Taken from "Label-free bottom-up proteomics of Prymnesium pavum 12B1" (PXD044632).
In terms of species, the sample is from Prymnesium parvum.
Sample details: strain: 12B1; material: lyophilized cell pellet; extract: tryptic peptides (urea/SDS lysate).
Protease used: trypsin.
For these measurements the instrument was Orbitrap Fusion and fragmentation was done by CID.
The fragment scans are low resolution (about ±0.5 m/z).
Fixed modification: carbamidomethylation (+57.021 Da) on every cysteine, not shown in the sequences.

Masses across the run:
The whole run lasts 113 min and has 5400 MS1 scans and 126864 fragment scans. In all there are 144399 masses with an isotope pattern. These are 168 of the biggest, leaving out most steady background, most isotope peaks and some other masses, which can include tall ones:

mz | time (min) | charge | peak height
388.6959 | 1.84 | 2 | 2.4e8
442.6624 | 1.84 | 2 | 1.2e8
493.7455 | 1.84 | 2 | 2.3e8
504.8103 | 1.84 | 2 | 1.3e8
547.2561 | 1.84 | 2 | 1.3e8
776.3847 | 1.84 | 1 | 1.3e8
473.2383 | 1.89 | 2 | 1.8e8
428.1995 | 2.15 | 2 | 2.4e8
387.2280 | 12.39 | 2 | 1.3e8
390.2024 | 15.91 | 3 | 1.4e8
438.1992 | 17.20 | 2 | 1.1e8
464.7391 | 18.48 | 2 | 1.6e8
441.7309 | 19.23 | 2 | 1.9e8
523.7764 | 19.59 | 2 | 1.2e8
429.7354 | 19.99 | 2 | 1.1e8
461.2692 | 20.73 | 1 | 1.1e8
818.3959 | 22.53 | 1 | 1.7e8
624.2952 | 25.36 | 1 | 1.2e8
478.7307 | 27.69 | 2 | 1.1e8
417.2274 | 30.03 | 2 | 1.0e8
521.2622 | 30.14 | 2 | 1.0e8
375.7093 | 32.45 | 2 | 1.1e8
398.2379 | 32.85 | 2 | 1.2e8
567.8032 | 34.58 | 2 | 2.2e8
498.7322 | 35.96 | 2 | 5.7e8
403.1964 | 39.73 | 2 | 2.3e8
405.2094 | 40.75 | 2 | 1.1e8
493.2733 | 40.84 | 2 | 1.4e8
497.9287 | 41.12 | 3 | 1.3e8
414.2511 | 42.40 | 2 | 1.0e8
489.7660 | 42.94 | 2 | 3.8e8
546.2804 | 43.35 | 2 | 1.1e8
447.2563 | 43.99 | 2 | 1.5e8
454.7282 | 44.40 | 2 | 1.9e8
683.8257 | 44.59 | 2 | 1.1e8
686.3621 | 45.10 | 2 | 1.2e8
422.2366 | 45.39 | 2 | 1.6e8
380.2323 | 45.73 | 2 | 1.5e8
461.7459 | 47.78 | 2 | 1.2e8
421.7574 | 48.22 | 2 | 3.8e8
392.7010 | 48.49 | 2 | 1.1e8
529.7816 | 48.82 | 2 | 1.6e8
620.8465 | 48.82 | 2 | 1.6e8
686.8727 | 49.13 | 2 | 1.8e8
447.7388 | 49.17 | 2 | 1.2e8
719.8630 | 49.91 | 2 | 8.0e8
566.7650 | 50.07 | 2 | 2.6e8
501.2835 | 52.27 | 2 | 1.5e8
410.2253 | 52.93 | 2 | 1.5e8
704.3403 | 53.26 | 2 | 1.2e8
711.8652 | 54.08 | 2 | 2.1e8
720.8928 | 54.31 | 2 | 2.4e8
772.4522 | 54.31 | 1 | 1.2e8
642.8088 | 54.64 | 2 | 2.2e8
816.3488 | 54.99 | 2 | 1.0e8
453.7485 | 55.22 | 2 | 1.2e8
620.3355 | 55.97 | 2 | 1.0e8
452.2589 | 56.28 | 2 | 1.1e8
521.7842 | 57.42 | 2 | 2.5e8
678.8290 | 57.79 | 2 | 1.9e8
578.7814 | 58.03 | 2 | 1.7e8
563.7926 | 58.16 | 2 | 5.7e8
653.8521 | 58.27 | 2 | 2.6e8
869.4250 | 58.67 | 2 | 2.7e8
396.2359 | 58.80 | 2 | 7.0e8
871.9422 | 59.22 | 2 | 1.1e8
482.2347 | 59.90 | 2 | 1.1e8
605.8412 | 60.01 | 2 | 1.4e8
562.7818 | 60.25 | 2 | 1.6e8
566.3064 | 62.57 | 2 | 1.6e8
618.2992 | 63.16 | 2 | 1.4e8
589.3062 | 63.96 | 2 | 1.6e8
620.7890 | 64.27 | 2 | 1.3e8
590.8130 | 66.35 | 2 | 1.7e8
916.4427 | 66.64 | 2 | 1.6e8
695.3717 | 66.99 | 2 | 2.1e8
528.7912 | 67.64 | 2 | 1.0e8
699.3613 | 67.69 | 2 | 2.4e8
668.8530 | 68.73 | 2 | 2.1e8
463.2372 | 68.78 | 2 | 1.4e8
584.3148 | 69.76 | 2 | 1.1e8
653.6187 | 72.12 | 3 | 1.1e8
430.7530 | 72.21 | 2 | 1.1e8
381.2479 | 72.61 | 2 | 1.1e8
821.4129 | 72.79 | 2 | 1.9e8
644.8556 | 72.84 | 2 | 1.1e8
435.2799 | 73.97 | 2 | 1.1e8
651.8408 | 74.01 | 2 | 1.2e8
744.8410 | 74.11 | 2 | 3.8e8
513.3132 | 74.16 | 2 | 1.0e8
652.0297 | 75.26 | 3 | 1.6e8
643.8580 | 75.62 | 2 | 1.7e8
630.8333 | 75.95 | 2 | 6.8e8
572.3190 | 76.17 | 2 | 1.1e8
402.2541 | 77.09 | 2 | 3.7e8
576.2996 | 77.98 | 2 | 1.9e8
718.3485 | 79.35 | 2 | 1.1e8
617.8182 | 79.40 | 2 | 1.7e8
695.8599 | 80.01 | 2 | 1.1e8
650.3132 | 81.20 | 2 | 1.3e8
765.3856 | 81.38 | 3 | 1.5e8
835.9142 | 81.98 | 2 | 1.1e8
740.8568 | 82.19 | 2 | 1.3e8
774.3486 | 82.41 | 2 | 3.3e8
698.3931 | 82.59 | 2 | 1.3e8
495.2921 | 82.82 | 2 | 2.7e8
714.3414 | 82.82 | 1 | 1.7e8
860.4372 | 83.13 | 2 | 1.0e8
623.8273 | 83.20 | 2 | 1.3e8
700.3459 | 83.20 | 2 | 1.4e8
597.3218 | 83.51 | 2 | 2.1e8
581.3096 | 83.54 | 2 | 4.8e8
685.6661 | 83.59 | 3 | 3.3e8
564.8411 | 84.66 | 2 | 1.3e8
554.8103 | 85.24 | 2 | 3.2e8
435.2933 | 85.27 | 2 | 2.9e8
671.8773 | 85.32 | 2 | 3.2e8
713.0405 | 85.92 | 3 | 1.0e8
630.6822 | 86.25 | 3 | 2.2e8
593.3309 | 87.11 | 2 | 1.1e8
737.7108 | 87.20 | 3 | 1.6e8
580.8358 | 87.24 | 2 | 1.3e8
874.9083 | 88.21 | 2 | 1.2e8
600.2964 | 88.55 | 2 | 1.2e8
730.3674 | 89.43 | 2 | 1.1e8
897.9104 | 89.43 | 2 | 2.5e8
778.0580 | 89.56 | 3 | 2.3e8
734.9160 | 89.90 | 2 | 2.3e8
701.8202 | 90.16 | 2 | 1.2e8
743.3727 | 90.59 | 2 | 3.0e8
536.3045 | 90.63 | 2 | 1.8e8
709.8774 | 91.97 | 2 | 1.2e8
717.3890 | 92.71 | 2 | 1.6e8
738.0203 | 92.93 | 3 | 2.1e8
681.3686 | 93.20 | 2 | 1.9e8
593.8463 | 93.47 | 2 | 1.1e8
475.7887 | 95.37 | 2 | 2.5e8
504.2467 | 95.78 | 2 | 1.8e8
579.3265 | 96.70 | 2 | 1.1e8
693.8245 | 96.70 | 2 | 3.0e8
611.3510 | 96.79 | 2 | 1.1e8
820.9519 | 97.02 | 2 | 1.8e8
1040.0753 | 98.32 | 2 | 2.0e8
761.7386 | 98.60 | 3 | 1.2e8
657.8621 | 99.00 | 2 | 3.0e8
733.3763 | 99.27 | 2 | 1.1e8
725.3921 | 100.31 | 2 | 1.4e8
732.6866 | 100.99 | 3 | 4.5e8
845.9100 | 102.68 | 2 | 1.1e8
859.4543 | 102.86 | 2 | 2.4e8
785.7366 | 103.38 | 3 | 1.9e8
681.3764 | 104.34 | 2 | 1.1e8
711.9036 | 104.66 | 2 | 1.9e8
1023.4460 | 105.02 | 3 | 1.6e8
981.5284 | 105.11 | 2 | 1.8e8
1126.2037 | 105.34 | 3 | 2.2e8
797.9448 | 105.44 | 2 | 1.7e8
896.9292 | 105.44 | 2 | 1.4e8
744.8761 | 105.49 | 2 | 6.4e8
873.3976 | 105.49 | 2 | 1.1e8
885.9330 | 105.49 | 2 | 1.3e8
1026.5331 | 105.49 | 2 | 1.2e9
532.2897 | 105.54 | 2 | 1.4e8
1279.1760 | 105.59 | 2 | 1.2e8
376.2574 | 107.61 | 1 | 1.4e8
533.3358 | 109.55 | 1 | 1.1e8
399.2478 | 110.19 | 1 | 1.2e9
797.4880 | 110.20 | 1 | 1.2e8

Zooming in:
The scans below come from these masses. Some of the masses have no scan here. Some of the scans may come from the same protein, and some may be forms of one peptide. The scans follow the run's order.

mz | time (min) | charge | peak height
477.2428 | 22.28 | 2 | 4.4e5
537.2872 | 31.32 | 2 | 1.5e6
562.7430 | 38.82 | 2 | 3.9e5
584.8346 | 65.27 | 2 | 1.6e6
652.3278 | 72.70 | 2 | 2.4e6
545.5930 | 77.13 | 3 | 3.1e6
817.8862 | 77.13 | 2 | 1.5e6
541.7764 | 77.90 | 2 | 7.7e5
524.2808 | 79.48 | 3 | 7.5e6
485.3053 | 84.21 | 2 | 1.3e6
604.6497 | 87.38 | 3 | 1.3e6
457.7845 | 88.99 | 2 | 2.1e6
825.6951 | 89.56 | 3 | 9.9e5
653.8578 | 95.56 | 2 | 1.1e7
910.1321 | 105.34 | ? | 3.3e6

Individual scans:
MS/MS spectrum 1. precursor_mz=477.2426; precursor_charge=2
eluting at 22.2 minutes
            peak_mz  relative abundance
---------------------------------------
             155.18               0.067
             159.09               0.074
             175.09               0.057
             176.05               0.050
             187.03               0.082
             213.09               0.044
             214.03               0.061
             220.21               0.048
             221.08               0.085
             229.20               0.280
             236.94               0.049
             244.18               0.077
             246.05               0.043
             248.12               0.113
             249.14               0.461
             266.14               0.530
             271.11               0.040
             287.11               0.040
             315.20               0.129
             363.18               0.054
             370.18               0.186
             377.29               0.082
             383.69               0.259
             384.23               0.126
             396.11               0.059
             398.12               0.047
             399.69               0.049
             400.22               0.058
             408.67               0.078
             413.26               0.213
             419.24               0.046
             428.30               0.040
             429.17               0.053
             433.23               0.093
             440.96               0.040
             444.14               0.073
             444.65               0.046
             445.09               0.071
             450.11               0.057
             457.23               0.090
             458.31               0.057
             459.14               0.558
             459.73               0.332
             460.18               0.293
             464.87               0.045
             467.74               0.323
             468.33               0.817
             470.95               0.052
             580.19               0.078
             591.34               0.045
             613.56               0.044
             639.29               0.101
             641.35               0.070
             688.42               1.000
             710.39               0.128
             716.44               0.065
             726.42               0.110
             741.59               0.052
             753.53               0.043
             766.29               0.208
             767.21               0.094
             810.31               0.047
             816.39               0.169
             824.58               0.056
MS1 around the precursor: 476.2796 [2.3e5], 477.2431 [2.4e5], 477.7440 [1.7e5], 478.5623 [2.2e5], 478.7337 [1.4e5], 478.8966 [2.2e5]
Best match: HQPFEAPK 99%
Protein: TIR domain-containing protein (AB1Y20_009135, A0AB34K170)
Peak identities:
244.18  y2
315.20  y3
591.34  y5
688.42  y6
816.39  y7
266.14  b2
363.18  b3
639.29  b5
710.39  b6
248.12  b2-H2O
249.14  b2-NH3
468.33  prec-H2O++

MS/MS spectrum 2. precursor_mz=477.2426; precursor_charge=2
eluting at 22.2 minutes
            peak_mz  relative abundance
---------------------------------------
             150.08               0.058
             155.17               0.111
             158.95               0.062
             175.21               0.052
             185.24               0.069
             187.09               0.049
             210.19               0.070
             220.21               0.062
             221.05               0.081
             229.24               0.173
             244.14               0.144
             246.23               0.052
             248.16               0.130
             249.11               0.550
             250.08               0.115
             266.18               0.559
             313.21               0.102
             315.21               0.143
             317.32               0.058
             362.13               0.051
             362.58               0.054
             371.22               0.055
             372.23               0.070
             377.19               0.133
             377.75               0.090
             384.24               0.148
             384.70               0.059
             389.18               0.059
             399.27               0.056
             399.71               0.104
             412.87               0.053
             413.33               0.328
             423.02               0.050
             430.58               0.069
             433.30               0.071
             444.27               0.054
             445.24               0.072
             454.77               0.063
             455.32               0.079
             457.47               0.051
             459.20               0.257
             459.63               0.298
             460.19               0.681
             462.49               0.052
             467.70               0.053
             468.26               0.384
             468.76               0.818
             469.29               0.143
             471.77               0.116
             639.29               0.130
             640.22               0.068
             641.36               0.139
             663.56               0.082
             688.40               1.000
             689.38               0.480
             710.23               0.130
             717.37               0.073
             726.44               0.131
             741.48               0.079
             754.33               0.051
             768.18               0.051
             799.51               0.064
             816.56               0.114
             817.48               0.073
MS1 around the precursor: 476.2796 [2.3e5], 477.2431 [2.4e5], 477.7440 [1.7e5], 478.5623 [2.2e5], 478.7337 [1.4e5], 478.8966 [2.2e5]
Same precursor as scan 1 and at about the same time. The peaks in common include scan 1's b2, b5, b6, y2, y3, y6 and y7.
Best match: HQPFEAPK 99%
Protein: TIR domain-containing protein (AB1Y20_009135, A0AB34K170)
Peak identities:
244.14  y2
315.21  y3
444.27  y4
688.40  y6
816.56  y7
266.18  b2
639.29  b5
710.23  b6
399.71  y7-H2O++
248.16  b2-H2O
249.11  b2-NH3
468.26  prec-H2O++
640.22  b5 M+1
689.38  y6 M+1
817.48  y7 M+1

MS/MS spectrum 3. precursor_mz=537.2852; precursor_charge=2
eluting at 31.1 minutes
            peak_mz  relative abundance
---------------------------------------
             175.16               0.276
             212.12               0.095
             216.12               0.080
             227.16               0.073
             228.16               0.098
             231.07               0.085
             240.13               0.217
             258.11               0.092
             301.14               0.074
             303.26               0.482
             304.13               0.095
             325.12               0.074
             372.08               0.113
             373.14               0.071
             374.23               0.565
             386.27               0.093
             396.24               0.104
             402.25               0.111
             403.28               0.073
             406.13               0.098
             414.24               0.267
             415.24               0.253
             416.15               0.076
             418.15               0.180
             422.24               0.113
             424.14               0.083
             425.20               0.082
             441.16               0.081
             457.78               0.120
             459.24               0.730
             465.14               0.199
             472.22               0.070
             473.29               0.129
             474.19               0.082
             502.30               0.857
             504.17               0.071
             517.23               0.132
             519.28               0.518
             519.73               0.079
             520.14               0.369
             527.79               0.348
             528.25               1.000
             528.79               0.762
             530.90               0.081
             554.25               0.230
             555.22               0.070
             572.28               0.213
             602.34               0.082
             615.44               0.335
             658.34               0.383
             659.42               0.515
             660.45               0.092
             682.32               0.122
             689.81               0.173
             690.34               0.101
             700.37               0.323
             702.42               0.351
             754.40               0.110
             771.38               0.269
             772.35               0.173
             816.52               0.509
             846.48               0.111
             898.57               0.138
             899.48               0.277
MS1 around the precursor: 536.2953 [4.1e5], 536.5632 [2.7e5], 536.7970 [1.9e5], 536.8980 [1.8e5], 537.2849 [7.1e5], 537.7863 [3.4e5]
Best match: GSINSLQAQR 99%
Protein: TIR domain-containing protein (AB1Y20_009135, A0AB34K170)
Peak identities:
175.16  y1
303.26  y2
374.23  y3
502.30  y4
615.44  y5
702.42  y6
816.52  y7
258.11  b3
372.08  b4
459.24  b5
572.28  b6
700.37  b7
771.38  b8
899.48  b9
240.13  b3-H2O
441.16  b5-H2O
554.25  b6-H2O
682.32  b7-H2O
754.40  b8-NH3
528.25  prec-H2O++
772.35  b8 M+1

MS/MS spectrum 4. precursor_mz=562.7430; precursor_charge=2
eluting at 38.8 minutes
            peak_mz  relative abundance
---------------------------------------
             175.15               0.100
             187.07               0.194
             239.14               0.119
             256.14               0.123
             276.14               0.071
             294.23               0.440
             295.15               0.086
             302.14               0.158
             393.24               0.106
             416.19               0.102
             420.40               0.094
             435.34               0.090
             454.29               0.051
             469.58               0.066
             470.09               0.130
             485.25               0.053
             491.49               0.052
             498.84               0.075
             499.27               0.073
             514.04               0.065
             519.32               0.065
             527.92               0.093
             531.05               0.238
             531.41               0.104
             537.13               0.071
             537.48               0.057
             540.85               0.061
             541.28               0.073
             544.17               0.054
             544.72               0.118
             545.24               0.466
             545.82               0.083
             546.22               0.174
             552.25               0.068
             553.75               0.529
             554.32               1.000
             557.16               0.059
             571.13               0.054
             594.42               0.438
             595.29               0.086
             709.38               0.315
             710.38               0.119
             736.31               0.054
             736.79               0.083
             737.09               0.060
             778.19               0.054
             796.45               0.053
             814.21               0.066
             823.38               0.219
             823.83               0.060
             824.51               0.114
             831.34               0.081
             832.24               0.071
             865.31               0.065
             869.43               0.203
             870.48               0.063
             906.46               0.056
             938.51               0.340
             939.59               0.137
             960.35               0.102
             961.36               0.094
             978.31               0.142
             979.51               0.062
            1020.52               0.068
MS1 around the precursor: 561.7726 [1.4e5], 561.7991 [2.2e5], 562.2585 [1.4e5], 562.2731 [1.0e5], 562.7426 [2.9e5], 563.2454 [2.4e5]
Best match: DADNDGGSVFK 99%
Protein: TIR domain-containing protein (AB1Y20_009135, A0AB34K170)
Peak identities:
294.23  y2
393.24  y3
594.42  y6
709.38  y7
823.38  y8
938.51  y9
187.07  b2
302.14  b3
416.19  b4
531.05  b5
831.34  b9
978.31  b10
276.14  y2-H2O
519.32  y5-H2O
571.13  b6-NH3
960.35  b10-H2O
553.75  prec-H2O++
595.29  y6 M+1
710.38  y7 M+1
939.59  y9 M+1

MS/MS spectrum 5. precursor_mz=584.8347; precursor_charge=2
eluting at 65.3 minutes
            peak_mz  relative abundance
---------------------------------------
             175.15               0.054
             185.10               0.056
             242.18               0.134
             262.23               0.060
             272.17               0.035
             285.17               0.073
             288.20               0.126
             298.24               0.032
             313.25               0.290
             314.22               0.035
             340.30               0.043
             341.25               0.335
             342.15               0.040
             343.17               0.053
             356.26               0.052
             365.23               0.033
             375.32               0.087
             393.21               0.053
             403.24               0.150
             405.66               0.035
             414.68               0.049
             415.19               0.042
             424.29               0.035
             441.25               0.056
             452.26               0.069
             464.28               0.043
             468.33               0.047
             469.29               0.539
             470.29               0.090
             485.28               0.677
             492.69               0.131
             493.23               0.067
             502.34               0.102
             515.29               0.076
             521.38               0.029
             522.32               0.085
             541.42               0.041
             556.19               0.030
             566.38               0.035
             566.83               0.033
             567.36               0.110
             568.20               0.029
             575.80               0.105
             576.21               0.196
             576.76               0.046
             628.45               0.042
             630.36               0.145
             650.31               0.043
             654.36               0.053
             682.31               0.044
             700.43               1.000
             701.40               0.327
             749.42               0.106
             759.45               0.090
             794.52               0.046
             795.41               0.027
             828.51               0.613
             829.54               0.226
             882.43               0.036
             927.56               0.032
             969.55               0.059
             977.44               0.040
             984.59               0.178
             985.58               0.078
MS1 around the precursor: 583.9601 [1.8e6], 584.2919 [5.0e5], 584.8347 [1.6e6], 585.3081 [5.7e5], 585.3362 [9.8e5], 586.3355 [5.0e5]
Best match: ALGVQPEVLSR 99%
Protein: TIR domain-containing protein (AB1Y20_009135, A0AB34K170)
Peak identities:
175.15  y1
262.23  y2
375.32  y3
700.43  y6
828.51  y7
927.56  y8
464.28  y8++
984.59  y9
492.69  y9++
185.10  b2
242.18  b3
341.25  b4
469.29  b5
566.38  b6
794.52  b8
452.26  b5-NH3
313.25  a4
575.80  prec-H2O++
470.29  b5 M+1
701.40  y6 M+1
795.41  b8 M+1
829.54  y7 M+1
985.58  y9 M+1

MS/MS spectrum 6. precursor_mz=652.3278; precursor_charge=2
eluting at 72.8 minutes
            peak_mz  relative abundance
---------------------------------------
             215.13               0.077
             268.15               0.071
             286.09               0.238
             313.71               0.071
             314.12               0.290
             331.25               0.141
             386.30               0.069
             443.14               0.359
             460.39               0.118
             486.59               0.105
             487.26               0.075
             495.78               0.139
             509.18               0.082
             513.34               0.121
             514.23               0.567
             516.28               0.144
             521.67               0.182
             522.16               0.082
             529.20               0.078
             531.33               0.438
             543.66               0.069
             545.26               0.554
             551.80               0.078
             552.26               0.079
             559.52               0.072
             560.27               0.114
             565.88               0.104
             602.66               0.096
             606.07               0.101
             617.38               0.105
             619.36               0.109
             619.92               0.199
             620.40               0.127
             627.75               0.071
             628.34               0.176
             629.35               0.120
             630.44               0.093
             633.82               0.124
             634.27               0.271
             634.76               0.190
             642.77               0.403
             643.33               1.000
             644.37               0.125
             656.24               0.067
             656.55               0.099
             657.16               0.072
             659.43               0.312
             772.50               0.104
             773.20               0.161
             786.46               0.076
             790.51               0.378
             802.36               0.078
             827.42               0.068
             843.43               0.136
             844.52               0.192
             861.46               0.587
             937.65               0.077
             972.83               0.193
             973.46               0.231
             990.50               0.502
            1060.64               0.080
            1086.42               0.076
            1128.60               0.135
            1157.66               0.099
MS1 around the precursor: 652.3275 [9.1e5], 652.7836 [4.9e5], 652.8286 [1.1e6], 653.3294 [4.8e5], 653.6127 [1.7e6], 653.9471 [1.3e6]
Best match: [+42.0106]-GDVEAMKAEIAK 99%
Protein: Guanine nucleotide-binding protein subunit beta (AB1Y20_002127, A0AB34J882)
Peak identities:
331.25  y3
460.39  y4
531.33  y5
659.43  y6
790.51  y7
861.46  y8
990.50  y9
495.78  y9++
545.26  y10++
215.13  b2
314.12  b3
443.14  b4
514.23  b5
973.46  b9
1086.42  b10
1157.66  b11
513.34  y5-H2O
772.50  y7-H2O
827.42  b8-NH3
286.09  a3
844.52  y8-NH3 or b8
643.33  prec-H2O++

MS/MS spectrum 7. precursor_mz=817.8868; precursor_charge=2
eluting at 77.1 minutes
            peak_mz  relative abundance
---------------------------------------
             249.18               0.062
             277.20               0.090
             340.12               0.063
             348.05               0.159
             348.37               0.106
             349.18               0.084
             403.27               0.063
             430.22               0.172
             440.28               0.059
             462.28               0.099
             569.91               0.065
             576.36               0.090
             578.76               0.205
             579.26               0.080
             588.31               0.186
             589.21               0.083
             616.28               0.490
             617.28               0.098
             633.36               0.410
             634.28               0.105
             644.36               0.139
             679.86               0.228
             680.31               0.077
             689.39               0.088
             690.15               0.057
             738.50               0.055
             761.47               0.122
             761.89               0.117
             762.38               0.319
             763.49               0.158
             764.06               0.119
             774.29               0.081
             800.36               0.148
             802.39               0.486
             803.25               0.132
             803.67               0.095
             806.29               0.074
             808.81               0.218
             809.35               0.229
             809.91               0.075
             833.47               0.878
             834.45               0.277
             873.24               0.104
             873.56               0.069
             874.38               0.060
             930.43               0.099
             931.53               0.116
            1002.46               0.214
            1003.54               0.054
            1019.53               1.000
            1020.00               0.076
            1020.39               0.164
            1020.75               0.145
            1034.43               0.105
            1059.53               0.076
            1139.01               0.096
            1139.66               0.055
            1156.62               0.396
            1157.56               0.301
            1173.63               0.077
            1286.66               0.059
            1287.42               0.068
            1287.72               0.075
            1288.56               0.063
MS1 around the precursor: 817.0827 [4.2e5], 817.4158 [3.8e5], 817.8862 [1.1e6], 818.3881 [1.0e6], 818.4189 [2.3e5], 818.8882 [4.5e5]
Best match: IYAMHWAEGNLSSR 99%
Protein: Guanine nucleotide-binding protein subunit beta (AB1Y20_002127, A0AB34J882)
Peak identities:
349.18  y3
462.28  y4
576.36  y5
633.36  y6
762.38  y7
833.47  y8
1019.53  y9
1156.62  y10
1287.72  y11
679.86  y12++
761.47  y13++
277.20  b2
616.28  b5
802.39  b6
873.56  b7
1002.46  b8
1059.53  b9
1173.63  b10
1286.66  b11
1139.66  y10-NH3
569.91  y10-H2O++
249.18  a2
588.31  a5
774.29  a6
808.81  prec-H2O++
617.28  b5 M+1
634.28  y6 M+1
763.49  y7 M+1
803.25  b6 M+1
834.45  y8 M+1
1003.54  b8 M+1
1157.56  y10 M+1
1288.56  y11 M+1

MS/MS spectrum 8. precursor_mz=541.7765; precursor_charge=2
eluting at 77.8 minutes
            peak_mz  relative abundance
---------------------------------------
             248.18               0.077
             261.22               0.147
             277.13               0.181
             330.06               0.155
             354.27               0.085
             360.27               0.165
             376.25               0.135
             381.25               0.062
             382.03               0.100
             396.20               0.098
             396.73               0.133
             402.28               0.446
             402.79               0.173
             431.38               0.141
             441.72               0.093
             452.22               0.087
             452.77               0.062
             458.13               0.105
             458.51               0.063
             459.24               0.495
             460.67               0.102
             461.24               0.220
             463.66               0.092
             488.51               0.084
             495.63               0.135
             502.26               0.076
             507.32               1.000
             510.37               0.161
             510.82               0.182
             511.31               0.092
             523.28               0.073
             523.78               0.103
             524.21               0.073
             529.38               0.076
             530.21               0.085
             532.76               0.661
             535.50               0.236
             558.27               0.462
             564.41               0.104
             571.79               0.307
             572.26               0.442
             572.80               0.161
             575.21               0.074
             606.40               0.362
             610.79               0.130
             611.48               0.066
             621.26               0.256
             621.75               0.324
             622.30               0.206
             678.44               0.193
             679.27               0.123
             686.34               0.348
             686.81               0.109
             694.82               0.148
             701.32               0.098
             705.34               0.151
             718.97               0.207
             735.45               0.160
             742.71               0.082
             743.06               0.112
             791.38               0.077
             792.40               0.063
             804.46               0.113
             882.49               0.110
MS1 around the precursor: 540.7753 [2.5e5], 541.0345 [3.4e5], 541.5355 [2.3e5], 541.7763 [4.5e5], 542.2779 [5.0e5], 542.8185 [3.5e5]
Best match: EAFEVFVNK 99%
Protein: Cullin family profile domain-containing protein (AB1Y20_019847, A0AB34JW91)
Peak identities:
261.22  y2
360.27  y3
507.32  y4
606.40  y5
735.45  y6
882.49  y7
330.06  b3-H2O
459.24  b4-H2O
558.27  b5-H2O
705.34  b6-H2O
804.46  b7-H2O
532.76  prec-H2O++

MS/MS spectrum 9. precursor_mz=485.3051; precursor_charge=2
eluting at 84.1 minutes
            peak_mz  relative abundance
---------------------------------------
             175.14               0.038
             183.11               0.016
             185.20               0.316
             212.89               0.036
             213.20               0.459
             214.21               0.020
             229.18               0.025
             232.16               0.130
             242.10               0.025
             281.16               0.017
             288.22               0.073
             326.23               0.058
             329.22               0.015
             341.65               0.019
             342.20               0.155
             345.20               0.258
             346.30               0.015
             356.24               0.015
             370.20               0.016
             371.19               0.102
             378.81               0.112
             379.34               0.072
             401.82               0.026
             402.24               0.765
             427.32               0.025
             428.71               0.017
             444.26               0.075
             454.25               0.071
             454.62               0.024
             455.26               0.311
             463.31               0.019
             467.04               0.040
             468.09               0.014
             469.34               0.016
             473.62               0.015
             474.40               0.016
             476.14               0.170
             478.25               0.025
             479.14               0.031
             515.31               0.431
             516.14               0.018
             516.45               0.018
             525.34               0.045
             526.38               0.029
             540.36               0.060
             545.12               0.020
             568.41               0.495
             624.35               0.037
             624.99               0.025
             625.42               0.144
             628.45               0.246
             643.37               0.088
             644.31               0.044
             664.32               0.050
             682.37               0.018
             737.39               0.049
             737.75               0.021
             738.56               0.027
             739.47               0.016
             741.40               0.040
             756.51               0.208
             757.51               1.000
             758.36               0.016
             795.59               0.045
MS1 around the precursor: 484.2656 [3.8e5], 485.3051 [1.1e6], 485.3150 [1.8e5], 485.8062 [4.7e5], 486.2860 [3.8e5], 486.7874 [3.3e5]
Best match: LVELIGGLR 99%
Protein: TIR domain-containing protein (AB1Y20_009135, A0AB34K170)
Peak identities:
175.14  y1
288.22  y2
345.20  y3
402.24  y4
515.31  y5
628.45  y6
757.51  y7
379.34  y7++
213.20  b2
342.20  b3
455.26  b4
568.41  b5
625.42  b6
795.59  b8
185.20  a2
427.32  a4
540.36  a5
476.14  prec-H2O++
516.14  y5 M+1
758.36  y7 M+1

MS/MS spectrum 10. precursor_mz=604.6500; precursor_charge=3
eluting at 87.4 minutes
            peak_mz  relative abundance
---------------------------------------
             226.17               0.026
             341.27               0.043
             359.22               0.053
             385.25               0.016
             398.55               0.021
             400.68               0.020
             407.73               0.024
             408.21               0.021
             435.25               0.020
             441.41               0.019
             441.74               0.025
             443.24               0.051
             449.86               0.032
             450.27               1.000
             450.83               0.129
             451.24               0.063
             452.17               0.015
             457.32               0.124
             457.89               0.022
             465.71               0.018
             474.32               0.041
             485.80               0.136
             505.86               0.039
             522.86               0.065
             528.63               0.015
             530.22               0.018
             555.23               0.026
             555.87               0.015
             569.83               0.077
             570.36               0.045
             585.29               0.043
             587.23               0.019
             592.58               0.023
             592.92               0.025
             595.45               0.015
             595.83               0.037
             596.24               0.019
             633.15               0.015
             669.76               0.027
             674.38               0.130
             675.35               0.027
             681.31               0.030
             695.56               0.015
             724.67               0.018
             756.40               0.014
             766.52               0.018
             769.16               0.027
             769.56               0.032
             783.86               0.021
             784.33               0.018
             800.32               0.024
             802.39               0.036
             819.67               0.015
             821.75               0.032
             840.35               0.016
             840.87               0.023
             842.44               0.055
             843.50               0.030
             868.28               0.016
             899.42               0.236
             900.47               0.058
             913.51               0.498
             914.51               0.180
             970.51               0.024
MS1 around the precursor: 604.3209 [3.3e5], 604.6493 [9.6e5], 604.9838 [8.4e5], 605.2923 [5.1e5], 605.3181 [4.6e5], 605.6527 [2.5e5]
Best match: ITHVPFFAPQAEDLAR 99%
Protein: TIR domain-containing protein (AB1Y20_009135, A0AB34K170)
Peak identities:
359.22  y3
474.32  y4
674.38  y6
802.39  y7
899.42  y8
450.27  y8++
970.51  y9
485.80  y9++
681.31  y12++
226.17  b4++
842.44  b7
913.51  b8
457.32  b8++
505.86  b9++
569.83  b10++
783.86  b14++
585.29  y5-H2O
675.35  y6 M+1
843.50  b7 M+1
900.47  y8 M+1
914.51  b8 M+1

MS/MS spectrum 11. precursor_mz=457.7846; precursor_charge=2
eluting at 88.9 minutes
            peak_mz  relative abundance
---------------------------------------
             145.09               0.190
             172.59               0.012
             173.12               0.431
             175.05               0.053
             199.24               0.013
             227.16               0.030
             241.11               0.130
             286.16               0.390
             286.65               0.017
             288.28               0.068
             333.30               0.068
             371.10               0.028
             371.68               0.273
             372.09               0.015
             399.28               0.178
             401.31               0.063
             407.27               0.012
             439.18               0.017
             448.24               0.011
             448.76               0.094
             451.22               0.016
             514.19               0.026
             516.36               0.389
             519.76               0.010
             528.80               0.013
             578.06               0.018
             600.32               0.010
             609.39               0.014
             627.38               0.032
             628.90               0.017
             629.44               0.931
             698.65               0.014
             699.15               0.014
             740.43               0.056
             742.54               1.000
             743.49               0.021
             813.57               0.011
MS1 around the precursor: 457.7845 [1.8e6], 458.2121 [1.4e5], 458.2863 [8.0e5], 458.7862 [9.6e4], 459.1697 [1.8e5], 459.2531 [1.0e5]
Best match: TAIIDLIR 99%
Protein: Cullin family profile domain-containing protein (AB1Y20_019847, A0AB34JW91)
Peak identities:
175.05  y1
288.28  y2
401.31  y3
516.36  y4
629.44  y5
742.54  y6
371.68  y6++
173.12  b2
286.16  b3
399.28  b4
514.19  b5
627.38  b6
740.43  b7
145.09  a2
448.76  prec-H2O++
743.49  y6 M+1

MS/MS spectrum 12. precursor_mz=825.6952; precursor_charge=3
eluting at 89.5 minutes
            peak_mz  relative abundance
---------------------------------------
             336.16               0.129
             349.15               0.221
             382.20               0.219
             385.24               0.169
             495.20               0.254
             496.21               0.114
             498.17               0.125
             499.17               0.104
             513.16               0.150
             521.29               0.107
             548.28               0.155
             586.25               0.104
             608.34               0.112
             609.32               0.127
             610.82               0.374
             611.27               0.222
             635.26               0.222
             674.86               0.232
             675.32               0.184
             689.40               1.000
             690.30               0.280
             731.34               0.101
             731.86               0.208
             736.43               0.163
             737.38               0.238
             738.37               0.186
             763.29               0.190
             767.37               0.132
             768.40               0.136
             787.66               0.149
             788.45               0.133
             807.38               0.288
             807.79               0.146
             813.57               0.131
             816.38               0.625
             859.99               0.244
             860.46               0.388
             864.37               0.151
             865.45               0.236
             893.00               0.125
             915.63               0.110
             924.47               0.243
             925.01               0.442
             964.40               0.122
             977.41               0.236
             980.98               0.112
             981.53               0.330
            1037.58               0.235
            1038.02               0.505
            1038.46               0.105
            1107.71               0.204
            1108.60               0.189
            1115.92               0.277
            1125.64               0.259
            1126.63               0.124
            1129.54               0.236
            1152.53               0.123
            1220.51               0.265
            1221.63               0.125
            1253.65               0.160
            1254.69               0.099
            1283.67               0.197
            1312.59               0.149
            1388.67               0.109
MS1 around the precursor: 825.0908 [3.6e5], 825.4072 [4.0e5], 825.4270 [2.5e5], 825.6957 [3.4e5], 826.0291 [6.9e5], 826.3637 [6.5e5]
Best match: ILTSSGDMSCM[+15.9949]LWDVQSGSQEK 35%; else ILTSSGDM[+15.9949]SCMLWDVQSGSQEK 25%
Same sequence; the site is what is uncertain.
Protein: Guanine nucleotide-binding protein subunit beta (AB1Y20_002127, A0AB34J882), if the peptide is right
Peak identities for the first candidate:
548.28  y5
635.26  y6
763.29  y7
382.20  y7++
977.41  y9
1312.59  b12
807.38  b14++
964.40  b17++

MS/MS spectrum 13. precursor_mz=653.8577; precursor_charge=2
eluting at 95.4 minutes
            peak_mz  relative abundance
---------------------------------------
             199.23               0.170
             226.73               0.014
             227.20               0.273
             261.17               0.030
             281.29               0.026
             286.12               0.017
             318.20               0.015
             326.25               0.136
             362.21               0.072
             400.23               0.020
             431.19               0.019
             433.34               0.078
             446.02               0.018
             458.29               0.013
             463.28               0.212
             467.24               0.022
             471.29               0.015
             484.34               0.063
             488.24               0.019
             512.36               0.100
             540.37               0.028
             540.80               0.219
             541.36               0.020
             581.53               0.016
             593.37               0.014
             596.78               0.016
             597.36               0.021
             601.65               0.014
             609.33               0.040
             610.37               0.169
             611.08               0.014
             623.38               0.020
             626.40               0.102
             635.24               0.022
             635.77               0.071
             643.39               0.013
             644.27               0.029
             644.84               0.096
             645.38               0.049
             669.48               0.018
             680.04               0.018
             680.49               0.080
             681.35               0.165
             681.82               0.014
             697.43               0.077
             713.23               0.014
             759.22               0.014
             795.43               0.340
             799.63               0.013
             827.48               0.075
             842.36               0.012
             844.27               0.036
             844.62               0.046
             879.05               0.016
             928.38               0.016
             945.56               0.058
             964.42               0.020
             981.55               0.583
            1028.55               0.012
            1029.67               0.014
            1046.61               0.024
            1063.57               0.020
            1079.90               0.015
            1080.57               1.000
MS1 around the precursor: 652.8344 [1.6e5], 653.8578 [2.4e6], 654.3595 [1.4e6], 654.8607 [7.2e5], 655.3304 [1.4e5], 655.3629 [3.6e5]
Best match: LIVWNAFTTNK 99%
Protein: Guanine nucleotide-binding protein subunit beta (AB1Y20_002127, A0AB34J882)
Peak identities:
261.17  y2
362.21  y3
463.28  y4
610.37  y5
681.35  y6
795.43  y7
981.55  y8
1080.57  y9
540.80  y9++
597.36  y10++
227.20  b2
326.25  b3
512.36  b4
626.40  b5
697.43  b6
844.62  b7
945.56  b8
1046.61  b9
964.42  y8-NH3
609.33  b5-NH3
680.49  b6-NH3
827.48  b7-NH3
199.23  a2
484.34  a4
644.84  prec-H2O++

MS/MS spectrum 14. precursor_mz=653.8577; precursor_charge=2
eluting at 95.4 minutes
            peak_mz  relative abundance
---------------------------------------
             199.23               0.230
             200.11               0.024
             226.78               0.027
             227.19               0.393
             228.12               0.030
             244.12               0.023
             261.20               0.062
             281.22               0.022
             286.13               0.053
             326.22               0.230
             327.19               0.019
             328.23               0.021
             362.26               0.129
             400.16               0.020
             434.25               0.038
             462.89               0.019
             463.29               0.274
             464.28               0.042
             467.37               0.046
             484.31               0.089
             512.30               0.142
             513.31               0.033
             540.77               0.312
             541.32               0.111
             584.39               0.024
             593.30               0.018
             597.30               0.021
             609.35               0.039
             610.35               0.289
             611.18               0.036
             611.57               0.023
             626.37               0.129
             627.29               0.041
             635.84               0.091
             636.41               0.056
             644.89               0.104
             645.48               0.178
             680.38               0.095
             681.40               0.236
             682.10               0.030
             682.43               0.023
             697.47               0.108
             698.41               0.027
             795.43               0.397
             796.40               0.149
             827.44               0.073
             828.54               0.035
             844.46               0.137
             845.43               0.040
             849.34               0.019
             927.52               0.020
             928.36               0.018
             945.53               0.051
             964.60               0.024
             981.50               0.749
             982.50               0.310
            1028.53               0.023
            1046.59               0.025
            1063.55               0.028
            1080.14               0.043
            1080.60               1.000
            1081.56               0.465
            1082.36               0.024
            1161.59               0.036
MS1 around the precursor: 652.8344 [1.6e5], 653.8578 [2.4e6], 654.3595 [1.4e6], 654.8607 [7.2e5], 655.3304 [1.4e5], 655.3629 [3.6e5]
The same precursor as scan 13 and at about the same time. The peaks in common include that scan's y4, y5, y6, y7, y8, y9, y9++ and y10++.
Best match: LIVWNAFTTNK 99%
Protein: Guanine nucleotide-binding protein subunit beta (AB1Y20_002127, A0AB34J882)
Peak identities:
261.20  y2
362.26  y3
463.29  y4
610.35  y5
681.40  y6
795.43  y7
981.50  y8
1080.60  y9
540.77  y9++
597.30  y10++
227.19  b2
326.22  b3
512.30  b4
626.37  b5
697.47  b6
844.46  b7
945.53  b8
1046.59  b9
244.12  y2-NH3
593.30  y5-NH3
1063.55  y9-NH3
609.35  b5-NH3
680.38  b6-NH3
827.44  b7-NH3
927.52  b8-H2O
1028.53  b9-H2O
199.23  a2
484.31  a4
644.89  prec-H2O++
464.28  y4 M+1
513.31  b4 M+1
611.18  y5 M+1
627.29  b5 M+1
698.41  b6 M+1
796.40  y7 M+1
828.54  b7-NH3 M+1
845.43  b7 M+1
982.50  y8 M+1
1081.56  y9 M+1

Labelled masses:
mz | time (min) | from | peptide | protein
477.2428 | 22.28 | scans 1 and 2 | HQPFEAPK | TIR domain-containing protein (A0AB34K170)
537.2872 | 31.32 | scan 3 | GSINSLQAQR | TIR domain-containing protein (A0AB34K170)
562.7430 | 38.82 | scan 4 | DADNDGGSVFK | TIR domain-containing protein (A0AB34K170)
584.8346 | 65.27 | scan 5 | ALGVQPEVLSR | TIR domain-containing protein (A0AB34K170)
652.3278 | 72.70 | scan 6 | [+42.0106]-GDVEAMKAEIAK | Guanine nucleotide-binding protein subunit beta (A0AB34J882)
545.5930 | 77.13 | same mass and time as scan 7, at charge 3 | IYAMHWAEGNLSSR | Guanine nucleotide-binding protein subunit beta (A0AB34J882)
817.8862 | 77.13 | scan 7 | IYAMHWAEGNLSSR | Guanine nucleotide-binding protein subunit beta (A0AB34J882)
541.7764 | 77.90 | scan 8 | EAFEVFVNK | Cullin family profile domain-containing protein (A0AB34JW91)
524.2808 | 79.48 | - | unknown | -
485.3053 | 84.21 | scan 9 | LVELIGGLR | TIR domain-containing protein (A0AB34K170)
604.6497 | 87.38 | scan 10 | ITHVPFFAPQAEDLAR | TIR domain-containing protein (A0AB34K170)
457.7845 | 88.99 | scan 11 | TAIIDLIR | Cullin family profile domain-containing protein (A0AB34JW91)
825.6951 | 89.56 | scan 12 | ILTSSGDMSCM[+15.9949]LWDVQSGSQEK (only a guess) | Guanine nucleotide-binding protein subunit beta (A0AB34J882), if the peptide is right
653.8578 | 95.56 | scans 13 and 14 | LIVWNAFTTNK | Guanine nucleotide-binding protein subunit beta (A0AB34J882)
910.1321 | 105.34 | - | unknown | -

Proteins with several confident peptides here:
- Scans 1, 2, 3, 4, 5, 9 and 10: 6 peptides of TIR domain-containing protein (AB1Y20_009135, A0AB34K170). These scans cover residues 209-224, 253-280, 551-561 and 631-640 of its 774 residues.
- Scans 6, 7, 13 and 14: 3 peptides of Guanine nucleotide-binding protein subunit beta (AB1Y20_002127, A0AB34J882). These scans cover residues 2-13, 51-64 and 75-85 of its 336 residues. Scan 12 may belong here too.
- Scans 8 and 11: 2 peptides of Cullin family profile domain-containing protein (AB1Y20_019847, A0AB34JW91). These scans cover residues 150-157 and 369-377 of its 744 residues.